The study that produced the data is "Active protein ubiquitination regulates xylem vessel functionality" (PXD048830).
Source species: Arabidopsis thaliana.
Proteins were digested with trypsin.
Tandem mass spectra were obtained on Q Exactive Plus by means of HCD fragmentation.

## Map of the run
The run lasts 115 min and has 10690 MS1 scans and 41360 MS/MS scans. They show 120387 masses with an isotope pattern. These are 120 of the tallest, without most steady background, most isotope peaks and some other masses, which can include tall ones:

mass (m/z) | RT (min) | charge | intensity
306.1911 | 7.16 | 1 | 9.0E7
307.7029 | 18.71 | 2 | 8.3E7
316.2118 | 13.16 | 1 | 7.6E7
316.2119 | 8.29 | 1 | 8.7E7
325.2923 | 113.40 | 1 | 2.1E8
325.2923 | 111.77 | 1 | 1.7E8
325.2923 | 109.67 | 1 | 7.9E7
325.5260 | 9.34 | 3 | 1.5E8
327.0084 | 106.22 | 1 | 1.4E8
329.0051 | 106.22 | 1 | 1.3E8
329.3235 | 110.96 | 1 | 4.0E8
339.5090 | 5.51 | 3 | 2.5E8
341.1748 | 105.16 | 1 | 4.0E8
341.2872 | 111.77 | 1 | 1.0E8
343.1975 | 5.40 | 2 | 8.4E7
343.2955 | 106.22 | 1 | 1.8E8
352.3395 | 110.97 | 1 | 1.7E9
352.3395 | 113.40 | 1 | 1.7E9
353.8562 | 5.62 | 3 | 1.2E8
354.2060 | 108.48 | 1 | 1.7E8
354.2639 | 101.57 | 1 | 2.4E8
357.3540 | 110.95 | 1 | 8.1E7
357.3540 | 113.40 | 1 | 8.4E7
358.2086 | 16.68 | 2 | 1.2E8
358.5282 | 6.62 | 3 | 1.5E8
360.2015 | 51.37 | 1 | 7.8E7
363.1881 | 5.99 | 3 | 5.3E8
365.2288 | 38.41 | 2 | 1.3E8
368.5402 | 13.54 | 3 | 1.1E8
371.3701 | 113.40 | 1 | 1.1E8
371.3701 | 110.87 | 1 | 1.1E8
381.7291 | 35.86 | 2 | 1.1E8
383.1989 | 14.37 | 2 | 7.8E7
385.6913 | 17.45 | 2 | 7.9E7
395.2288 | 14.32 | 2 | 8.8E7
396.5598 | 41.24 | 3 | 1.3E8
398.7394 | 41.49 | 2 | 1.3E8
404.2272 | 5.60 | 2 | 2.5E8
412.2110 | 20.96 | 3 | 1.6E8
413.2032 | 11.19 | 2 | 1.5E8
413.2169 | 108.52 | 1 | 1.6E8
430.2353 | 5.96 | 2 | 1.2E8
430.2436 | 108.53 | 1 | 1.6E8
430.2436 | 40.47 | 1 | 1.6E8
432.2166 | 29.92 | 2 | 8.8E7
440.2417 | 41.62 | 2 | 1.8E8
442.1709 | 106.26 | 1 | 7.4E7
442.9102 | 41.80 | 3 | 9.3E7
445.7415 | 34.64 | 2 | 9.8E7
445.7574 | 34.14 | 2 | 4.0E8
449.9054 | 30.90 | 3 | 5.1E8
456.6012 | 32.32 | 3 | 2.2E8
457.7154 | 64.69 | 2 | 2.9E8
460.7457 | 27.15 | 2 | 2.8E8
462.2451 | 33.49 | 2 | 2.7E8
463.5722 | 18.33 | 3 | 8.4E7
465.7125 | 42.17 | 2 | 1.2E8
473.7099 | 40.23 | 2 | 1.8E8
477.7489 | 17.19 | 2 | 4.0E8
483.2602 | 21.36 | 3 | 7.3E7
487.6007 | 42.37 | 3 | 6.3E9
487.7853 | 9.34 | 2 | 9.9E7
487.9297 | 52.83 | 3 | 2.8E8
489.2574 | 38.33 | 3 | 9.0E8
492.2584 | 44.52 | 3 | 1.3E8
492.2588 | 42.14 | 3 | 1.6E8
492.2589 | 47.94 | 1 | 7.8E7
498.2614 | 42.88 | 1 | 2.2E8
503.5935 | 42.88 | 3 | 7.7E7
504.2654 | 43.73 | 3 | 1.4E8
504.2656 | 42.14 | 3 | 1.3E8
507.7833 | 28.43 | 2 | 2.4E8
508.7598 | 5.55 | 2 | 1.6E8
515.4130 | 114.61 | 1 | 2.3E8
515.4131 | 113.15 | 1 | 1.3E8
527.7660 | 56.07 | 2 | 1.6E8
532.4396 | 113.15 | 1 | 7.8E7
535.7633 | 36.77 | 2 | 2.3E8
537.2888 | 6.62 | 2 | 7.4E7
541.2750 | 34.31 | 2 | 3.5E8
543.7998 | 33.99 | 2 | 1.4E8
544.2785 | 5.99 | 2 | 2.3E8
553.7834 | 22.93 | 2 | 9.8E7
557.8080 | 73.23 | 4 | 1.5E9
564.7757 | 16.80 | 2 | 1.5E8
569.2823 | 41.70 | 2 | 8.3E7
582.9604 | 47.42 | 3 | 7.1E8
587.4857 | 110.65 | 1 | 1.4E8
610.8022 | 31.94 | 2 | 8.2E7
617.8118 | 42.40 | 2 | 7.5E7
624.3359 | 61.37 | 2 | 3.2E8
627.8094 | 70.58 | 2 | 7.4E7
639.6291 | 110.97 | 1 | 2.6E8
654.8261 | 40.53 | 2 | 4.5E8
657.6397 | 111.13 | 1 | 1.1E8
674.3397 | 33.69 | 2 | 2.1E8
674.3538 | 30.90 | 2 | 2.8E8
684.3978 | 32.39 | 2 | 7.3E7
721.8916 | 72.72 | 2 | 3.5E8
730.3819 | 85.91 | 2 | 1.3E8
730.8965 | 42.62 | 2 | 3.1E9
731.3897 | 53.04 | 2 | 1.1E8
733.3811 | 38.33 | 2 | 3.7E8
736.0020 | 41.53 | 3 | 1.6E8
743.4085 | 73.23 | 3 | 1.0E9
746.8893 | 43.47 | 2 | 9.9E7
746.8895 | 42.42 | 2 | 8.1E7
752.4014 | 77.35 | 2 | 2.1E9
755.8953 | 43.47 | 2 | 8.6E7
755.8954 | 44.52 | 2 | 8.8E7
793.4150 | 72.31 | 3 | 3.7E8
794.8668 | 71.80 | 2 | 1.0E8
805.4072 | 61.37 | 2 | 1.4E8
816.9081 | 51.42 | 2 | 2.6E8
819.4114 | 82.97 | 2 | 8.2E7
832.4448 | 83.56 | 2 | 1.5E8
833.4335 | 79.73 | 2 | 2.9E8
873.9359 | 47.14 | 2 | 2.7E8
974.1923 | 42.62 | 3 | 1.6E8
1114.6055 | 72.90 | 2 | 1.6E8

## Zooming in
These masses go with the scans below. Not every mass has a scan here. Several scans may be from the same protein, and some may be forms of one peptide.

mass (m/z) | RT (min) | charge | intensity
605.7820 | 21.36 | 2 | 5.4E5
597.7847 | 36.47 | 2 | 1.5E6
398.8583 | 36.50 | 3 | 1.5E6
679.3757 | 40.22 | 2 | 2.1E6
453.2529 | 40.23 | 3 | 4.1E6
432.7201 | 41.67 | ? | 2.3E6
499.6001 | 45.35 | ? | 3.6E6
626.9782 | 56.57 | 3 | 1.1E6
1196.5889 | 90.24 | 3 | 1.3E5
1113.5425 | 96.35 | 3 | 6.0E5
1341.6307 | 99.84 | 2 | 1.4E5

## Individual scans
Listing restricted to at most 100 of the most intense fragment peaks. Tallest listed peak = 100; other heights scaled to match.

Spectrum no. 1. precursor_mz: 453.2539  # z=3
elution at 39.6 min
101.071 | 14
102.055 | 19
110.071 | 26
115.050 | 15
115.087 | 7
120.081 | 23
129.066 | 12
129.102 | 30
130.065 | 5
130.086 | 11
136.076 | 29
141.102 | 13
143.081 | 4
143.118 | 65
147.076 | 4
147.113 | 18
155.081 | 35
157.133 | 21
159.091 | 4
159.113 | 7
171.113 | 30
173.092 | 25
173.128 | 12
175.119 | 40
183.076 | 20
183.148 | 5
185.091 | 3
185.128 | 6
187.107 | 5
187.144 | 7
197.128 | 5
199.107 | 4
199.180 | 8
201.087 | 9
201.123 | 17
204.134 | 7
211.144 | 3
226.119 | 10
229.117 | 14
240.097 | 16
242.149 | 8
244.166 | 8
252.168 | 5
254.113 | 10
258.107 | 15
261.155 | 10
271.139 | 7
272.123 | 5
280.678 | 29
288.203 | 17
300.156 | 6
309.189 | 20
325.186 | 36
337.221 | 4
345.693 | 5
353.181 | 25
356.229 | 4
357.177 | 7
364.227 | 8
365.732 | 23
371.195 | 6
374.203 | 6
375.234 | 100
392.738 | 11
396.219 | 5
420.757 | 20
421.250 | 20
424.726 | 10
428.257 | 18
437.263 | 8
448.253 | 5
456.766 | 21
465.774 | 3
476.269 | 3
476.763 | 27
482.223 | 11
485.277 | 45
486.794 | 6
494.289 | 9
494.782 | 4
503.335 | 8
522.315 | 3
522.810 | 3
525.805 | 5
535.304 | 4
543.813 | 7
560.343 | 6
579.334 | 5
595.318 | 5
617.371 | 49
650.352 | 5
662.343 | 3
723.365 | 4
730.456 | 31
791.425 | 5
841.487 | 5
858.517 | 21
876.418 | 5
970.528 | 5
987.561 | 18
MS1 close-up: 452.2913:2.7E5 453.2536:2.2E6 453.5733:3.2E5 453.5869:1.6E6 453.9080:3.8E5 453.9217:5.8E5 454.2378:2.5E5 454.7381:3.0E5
Peaks accounted for: 175.12 y1 +R, 288.20 y2 +I, 375.23 y3 +S, 617.37 y4 +K(gg), 309.19 y4++, 730.46 y5 +L, 365.73 y5++, 858.52 y6 +Q, 987.56 y7 +E, 543.81 y8++ +V, 579.33 y9++ +A, 201.09 b2 +EA, 272.12 b3 +A, 371.20 b4 +V, 841.49 y6-NH3, 420.76 y6-H2O++, 421.25 y6-NH3++, 970.53 y7-NH3, 485.28 y7-H2O++, 535.30 y8-NH3++, 183.08 b2-H2O, 254.11 b3-H2O, 353.18 b4-H2O, 482.22 b5-H2O, 723.37 b7-H2O, 102.06 a1, 173.09 a2, 115.09 internal AA-CO, 143.08 internal AA, 143.12 internal AV-CO, 171.11 internal AV, 173.13 internal SI-CO, 201.12 internal SI, 229.12 internal VE, 240.10 internal EQ-H2O, 242.15 internal QL, 258.11 internal EQ, 300.16 internal AVE, 356.23 internal LK(gg), 357.18 internal VEQ, 101.07 immonium Q
Plausible peptides: {"EAAVEQLK(gg)SIR": 0.99}

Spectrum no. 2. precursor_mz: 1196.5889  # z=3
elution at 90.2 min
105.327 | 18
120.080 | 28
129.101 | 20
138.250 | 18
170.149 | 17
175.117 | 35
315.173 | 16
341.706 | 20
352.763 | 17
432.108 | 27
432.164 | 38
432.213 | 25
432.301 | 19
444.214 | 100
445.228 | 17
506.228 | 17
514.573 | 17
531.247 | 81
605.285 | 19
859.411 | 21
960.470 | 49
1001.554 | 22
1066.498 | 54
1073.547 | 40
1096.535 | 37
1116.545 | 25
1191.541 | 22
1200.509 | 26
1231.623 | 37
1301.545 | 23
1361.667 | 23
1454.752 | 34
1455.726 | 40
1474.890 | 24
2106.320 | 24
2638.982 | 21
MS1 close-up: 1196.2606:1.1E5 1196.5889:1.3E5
Peaks accounted for: none made
Plausible peptides: no peptide assigned

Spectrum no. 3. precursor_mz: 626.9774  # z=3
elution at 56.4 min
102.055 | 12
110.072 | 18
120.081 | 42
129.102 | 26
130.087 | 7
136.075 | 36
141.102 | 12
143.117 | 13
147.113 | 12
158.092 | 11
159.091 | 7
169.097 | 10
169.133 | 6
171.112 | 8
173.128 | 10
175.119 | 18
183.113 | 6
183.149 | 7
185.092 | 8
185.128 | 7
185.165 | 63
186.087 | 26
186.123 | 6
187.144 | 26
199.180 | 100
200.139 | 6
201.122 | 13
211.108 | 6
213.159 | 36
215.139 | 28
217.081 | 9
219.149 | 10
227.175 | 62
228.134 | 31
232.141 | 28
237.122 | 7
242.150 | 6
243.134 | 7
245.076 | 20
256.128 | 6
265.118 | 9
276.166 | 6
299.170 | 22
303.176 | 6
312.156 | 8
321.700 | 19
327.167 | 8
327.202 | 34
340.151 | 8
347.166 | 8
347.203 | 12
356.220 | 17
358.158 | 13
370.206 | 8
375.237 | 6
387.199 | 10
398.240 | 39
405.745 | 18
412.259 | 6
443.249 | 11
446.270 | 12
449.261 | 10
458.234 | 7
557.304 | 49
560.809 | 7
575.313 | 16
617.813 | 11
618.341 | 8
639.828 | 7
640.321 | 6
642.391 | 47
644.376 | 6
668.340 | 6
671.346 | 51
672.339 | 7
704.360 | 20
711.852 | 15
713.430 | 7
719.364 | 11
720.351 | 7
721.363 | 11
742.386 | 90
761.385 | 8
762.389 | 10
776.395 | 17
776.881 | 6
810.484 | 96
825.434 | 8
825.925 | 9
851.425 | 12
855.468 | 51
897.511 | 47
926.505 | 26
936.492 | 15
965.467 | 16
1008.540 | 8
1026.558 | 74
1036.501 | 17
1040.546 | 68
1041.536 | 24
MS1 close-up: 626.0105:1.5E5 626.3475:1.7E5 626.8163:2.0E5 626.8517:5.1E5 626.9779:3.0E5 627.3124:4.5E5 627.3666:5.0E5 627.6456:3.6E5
Peaks accounted for: 175.12 y1 +R, 276.17 y2 +T, 347.20 y3 +A, 446.27 y4 +V, 575.31 y5 +E, 704.36 y6 +E, 851.43 y7 +F, 965.47 y8 +N, 1036.50 y9 +A, 639.83 y10++ +K(gg), 668.34 y11++ +G, 711.85 y12++ +S, 761.39 y13++ +V, 245.08 b2 +ED, 358.16 b3 +I, 158.09 y1-NH3, 557.30 y5-H2O, 340.15 b3-H2O, 102.06 a1, 217.08 a2, 120.08 immonium F
Plausible peptides: {"EDIVSGK(gg)ANFEEVATR": 0.99}
Likely co-fragmented peptide: VINALANPIDGR, charge 2, m/z 626.85; its peaks: 213.16 b2, 232.14 y2, 327.20 b3, 347.17 y3, 398.24 b4, 671.35 y6, 742.39 y7, 855.47 y8, 926.51 y9, 1040.55 y10

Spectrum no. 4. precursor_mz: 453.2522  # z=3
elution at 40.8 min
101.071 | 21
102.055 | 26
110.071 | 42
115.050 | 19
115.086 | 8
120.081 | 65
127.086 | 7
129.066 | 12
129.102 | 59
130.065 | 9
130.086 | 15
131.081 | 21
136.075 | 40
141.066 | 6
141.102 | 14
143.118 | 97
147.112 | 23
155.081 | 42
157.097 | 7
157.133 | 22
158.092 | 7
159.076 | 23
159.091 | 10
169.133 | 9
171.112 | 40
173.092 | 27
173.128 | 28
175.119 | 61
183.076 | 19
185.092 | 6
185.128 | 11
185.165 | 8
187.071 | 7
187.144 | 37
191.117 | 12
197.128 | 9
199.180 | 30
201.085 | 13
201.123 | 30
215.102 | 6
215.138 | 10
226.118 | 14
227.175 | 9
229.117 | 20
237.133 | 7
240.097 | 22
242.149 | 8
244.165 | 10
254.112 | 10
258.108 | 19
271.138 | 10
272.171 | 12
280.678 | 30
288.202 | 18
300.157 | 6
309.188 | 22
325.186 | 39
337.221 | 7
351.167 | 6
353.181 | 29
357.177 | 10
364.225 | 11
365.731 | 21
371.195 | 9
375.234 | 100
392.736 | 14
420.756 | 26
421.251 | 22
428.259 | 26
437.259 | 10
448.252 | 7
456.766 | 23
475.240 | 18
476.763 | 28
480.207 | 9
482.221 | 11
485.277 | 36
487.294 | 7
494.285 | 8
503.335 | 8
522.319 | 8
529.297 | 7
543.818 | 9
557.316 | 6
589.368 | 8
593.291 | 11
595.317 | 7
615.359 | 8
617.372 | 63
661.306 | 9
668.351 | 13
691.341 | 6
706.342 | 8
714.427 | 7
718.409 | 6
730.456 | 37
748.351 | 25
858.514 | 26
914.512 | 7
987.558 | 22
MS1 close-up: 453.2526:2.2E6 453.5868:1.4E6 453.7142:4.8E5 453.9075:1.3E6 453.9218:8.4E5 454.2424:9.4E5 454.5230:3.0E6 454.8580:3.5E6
Same precursor as scan 1. The peaks in common include scan 1's y3, y4, y4++, y5, y5++, y6, y7 and y8++.
Peaks accounted for: 175.12 y1 +R, 288.20 y2 +I, 375.23 y3 +S, 617.37 y4 +K(gg), 309.19 y4++, 730.46 y5 +L, 365.73 y5++, 858.51 y6 +Q, 987.56 y7 +E, 494.29 y7++, 543.82 y8++ +V, 201.09 b2 +EA, 371.20 b4 +AV, 158.09 y1-NH3, 420.76 y6-H2O++, 421.25 y6-NH3++, 485.28 y7-H2O++, 183.08 b2-H2O, 254.11 b3-H2O, 353.18 b4-H2O, 482.22 b5-H2O, 102.06 a1, 173.09 a2, 242.15 internal AAV, 300.16 internal AVE, 357.18 internal VEQ, 101.07 immonium Q
Plausible peptides: {"EAAVEQLK(gg)SIR": 0.99}

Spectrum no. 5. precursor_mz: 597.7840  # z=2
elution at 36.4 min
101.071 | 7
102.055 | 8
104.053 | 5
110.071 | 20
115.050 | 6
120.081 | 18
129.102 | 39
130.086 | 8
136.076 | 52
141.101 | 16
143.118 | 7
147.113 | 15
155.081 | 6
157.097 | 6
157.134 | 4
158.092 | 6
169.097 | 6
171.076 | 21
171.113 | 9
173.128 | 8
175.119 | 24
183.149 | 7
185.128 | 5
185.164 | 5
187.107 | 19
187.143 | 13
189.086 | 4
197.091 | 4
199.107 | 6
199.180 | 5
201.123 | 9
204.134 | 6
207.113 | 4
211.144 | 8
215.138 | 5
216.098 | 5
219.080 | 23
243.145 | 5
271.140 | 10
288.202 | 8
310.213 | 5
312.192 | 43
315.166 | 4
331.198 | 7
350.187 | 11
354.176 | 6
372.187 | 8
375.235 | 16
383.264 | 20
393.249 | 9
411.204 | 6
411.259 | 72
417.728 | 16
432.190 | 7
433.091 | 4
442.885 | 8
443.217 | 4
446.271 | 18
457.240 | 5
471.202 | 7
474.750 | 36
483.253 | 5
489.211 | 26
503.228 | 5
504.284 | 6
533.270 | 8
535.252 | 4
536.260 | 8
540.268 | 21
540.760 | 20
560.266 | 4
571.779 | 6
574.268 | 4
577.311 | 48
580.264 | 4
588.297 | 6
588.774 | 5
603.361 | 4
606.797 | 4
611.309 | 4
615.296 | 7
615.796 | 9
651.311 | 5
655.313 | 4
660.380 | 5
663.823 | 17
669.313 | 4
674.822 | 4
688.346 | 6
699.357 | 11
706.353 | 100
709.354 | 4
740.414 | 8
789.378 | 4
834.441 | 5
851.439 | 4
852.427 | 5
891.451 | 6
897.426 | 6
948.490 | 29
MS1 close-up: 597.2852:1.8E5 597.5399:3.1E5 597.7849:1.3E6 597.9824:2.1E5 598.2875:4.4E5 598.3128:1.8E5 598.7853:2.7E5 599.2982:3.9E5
Peaks accounted for: 175.12 y1 +R, 288.20 y2 +L, 375.24 y3 +S, 446.27 y4 +A, 577.31 y5 +M, 706.35 y6 +E, 948.49 y7 +K(gg), 474.75 y7++, 540.27 y8++ +M, 489.21 b3 +DMK(gg), 158.09 y1-NH3, 688.35 y6-H2O, 471.20 b3-H2O, 219.08 a2, 588.77 precursor-H2O++, 503.23 internal MK(gg)E, 574.27 internal K(gg)EMA, 102.06 immonium E, 104.05 immonium M
Plausible peptides: {"DMK(gg)EMASLR": 0.99}

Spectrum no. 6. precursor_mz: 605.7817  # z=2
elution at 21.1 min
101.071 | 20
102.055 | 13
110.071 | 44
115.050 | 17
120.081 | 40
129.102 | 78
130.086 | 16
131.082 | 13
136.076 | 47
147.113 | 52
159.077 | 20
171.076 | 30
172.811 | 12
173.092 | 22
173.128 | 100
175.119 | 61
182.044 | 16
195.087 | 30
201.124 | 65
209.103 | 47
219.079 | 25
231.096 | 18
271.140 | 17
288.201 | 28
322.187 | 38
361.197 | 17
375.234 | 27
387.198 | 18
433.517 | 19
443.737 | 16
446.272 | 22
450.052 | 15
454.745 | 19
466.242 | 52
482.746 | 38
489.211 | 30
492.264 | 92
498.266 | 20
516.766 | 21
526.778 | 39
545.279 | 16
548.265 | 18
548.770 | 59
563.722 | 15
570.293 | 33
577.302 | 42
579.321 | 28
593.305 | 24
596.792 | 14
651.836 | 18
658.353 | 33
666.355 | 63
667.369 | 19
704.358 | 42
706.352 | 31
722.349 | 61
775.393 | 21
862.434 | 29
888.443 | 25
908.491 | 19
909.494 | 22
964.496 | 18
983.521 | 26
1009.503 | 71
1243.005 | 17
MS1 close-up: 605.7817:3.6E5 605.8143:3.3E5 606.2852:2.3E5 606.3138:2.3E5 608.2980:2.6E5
Compared with scan 5, the neutral mass is about 16.00 Da heavier. Recurring here: scan 5's b3, y1, y2, y3 and y4. Moved by the same mass, divided by the ion's charge: scan 5's y5 to 593.31, y6 to 722.35, y7 to 964.50, y7++ to 482.75, y8++ to 548.27.
Peaks accounted for: 175.12 y1 +R, 288.20 y2 +L, 375.23 y3 +S, 446.27 y4 +A, 593.31 y5 +M(ox), 722.35 y6 +E, 964.50 y7 +K(gg), 482.75 y7++, 548.27 y8++ +M, 489.21 b3 +DMK(gg), 658.35 y6-CH4SO, 219.08 a2, 102.06 immonium E
Plausible peptides: {"DMK(gg)EM(ox)ASLR": 0.99}

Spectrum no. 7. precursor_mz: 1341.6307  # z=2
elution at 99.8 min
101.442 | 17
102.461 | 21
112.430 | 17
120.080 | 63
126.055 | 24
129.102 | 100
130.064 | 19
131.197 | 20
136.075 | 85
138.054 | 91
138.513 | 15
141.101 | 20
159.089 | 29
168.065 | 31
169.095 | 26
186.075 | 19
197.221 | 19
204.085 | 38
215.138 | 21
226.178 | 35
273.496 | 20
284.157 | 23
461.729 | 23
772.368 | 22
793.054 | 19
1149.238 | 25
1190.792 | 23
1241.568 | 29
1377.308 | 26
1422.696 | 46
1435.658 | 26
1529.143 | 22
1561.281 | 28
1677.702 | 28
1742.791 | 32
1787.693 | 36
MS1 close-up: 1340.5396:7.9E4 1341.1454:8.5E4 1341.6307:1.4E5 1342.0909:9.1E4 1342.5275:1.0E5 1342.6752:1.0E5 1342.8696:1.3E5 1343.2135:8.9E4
Peaks accounted for: none made
Plausible peptides: unknown

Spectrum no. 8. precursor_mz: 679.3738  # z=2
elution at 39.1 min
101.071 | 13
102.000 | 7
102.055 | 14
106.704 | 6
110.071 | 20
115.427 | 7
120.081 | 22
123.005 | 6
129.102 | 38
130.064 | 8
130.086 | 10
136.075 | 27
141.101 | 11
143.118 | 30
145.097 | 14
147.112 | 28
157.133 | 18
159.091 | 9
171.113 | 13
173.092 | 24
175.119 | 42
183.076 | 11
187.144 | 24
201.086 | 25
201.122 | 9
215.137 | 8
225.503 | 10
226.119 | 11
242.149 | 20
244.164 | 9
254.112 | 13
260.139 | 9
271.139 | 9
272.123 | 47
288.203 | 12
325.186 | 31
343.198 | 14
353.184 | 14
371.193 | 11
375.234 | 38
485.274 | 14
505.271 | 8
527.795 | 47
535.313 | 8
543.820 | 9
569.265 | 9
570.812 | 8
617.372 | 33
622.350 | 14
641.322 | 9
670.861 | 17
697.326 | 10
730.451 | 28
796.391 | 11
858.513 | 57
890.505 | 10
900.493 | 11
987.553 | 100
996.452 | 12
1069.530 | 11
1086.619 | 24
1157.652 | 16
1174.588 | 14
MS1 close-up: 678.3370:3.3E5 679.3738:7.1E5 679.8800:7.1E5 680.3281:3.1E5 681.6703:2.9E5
The same neutral mass as scan 4, in a different charge state, but 2 min earlier. The peaks in common include scan 4's y1, y2, y3, y4, y5, y6, y7 and y8++.
Peaks accounted for: 175.12 y1 +R, 288.20 y2 +I, 375.23 y3 +S, 617.37 y4 +K(gg), 730.45 y5 +L, 858.51 y6 +Q, 987.55 y7 +E, 1086.62 y8 +V, 543.82 y8++, 1157.65 y9 +A, 201.09 b2 +EA, 272.12 b3 +A, 371.19 b4 +V, 485.27 y7-H2O++, 570.81 y9-NH3++, 183.08 b2-H2O, 254.11 b3-H2O, 353.18 b4-H2O, 102.06 a1, 173.09 a2, 343.20 a4, 670.86 precursor-NH3++, 143.12 internal AV-CO, 171.11 internal AV, 201.12 internal SI, 242.15 internal QL, 101.07 immonium Q
Plausible peptides: {"EAAVEQLK(gg)SIR": 0.99}

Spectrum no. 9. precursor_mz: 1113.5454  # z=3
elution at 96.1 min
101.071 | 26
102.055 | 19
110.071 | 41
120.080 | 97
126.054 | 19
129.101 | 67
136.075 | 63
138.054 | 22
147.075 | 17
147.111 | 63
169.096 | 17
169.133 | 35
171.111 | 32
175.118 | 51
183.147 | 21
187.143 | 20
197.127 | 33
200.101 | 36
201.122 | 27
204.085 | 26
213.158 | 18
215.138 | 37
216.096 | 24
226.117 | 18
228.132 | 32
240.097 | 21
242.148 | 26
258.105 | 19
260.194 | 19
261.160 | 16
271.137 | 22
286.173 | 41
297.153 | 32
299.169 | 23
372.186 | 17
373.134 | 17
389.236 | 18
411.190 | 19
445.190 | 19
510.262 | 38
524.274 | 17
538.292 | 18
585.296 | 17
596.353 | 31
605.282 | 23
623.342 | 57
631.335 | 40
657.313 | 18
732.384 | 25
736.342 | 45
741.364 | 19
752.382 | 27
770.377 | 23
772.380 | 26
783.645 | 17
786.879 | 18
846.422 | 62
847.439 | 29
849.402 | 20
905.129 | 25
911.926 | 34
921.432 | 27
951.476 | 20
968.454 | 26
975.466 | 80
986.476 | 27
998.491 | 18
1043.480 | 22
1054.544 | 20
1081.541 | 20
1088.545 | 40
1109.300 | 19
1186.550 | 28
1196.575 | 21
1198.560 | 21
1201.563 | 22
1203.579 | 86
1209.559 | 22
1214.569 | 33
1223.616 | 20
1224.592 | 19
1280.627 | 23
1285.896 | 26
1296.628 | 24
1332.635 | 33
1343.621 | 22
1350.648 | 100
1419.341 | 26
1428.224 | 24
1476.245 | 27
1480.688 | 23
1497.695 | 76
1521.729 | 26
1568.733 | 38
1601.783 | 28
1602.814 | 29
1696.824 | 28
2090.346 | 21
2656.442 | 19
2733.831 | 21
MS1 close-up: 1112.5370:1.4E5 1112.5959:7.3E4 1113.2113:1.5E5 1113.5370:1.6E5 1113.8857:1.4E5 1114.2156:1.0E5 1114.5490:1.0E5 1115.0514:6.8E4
Peaks accounted for: 147.11 y1 +K, 260.19 y2 +L, 389.24 y3 +E, 631.34 y5 +NQ, 732.38 y6 +T, 846.42 y7 +N, 975.47 y8 +E, 1088.55 y9 +L, 1203.58 y10 +D, 1350.65 y11 +F, 1497.70 y12 +F, 1568.73 y13 +A, 1696.82 y14 +Q, 372.19 b2 +EK(gg), 657.31 b5 +GVE, 986.48 b8 +LSE, 1214.57 b10 +LD, 1343.62 b11 +E, 736.34 b12++ +Q, 129.10 y1-H2O, 1186.55 y10-NH3, 1332.64 y11-H2O, 1480.69 y12-NH3, 411.19 b3-H2O, 510.26 b4-H2O, 752.38 b6-H2O, 968.45 b8-H2O, 1081.54 b9-H2O, 1196.58 b10-H2O, 911.93 b16-H2O++, 102.06 a1, 171.11 internal VA, 200.10 internal AQ, 201.12 internal LS, 216.10 internal NT, 228.13 internal QV, 240.10 internal EQ-H2O, 258.11 internal EQ, 271.14 internal AQA, 299.17 internal QVA, 373.13 internal DEQ, 445.19 internal SELD, 101.07 immonium Q, 120.08 immonium F
Plausible peptides: {"EK(gg)GVELSELDEQVAQAFFDLENTNQELK with an M+1 precursor": 0.95}

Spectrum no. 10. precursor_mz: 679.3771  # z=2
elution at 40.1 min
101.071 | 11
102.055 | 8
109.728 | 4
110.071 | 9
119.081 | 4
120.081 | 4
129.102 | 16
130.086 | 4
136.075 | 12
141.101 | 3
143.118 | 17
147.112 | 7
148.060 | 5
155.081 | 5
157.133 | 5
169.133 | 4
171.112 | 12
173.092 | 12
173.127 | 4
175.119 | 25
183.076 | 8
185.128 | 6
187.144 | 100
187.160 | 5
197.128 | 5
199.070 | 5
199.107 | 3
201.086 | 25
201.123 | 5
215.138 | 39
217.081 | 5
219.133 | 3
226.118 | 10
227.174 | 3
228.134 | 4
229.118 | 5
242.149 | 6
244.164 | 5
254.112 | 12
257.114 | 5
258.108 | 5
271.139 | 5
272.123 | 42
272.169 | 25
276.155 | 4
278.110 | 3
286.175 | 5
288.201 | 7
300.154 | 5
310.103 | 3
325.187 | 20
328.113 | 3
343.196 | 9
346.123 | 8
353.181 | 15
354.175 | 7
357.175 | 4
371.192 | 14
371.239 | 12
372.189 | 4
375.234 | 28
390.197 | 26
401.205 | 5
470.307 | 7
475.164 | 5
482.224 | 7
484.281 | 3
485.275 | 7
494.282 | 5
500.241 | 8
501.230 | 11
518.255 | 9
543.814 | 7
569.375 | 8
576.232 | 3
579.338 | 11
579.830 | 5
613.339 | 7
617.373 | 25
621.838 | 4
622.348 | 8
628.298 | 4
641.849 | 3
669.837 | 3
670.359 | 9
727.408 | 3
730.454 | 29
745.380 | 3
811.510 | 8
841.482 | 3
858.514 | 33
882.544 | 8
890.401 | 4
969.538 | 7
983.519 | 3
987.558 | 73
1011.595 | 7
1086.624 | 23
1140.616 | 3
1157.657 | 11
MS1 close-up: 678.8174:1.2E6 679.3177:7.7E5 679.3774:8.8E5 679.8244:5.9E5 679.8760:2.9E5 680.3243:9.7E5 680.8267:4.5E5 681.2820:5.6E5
The same neutral mass as scan 1, at another charge and at about the same time. The peaks in common include scan 1's y2, y3, y4, y5, y6, y7, y8++ and y9++.
Peaks accounted for: 175.12 y1 +R, 288.20 y2 +I, 375.23 y3 +S, 617.37 y4 +K(gg), 730.45 y5 +L, 858.51 y6 +Q, 987.56 y7 +E, 494.28 y7++, 1086.62 y8 +V, 543.81 y8++, 1157.66 y9 +A, 579.34 y9++, 201.09 b2 +EA, 272.12 b3 +A, 371.19 b4 +V, 500.24 b5 +E, 628.30 b6 +Q, 983.52 b8 +LK(gg), 841.48 y6-NH3, 969.54 y7-H2O, 485.28 y7-H2O++, 183.08 b2-H2O, 254.11 b3-H2O, 353.18 b4-H2O, 482.22 b5-H2O, 102.06 a1, 173.09 a2, 343.20 a4, 670.36 precursor-H2O++, 143.12 internal AV-CO, 171.11 internal AV, 173.13 internal SI-CO, 201.12 internal SI, 229.12 internal VE, 242.15 internal QL, 258.11 internal EQ, 300.15 internal AVE, 357.18 internal VEQ, 101.07 immonium Q
Plausible peptides: {"EAAVEQLK(gg)SIR": 0.99}

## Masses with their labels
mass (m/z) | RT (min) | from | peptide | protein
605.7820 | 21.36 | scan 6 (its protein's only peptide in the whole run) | DMK(gg)EM(ox)ASLR | ASY2 (rests on one peptide)
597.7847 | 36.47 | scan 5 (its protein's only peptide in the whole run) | DMK(gg)EMASLR | ASY2 (rests on one peptide)
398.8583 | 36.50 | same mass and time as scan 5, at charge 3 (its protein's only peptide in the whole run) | DMK(gg)EMASLR | ASY2 (rests on one peptide)
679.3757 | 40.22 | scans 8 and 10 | EAAVEQLK(gg)SIR | PIN1
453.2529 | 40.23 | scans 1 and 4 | EAAVEQLK(gg)SIR | PIN1
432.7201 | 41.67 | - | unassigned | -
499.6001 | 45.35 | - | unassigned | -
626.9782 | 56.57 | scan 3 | EDIVSGK(gg)ANFEEVATR | PIN1
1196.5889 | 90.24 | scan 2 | unassigned | -
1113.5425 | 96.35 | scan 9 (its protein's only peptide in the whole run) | EK(gg)GVELSELDEQVAQAFFDLENTNQELK with an M+1 precursor | RPS7A (rests on one peptide)
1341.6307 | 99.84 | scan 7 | unassigned | -

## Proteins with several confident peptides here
- Scans 1, 3, 4, 8 and 10: 2 peptides of Peptidyl-prolyl cis-trans isomerase Pin1 (PIN1, Q9SL42). These scans cover residues 39-65 of its 119 residues.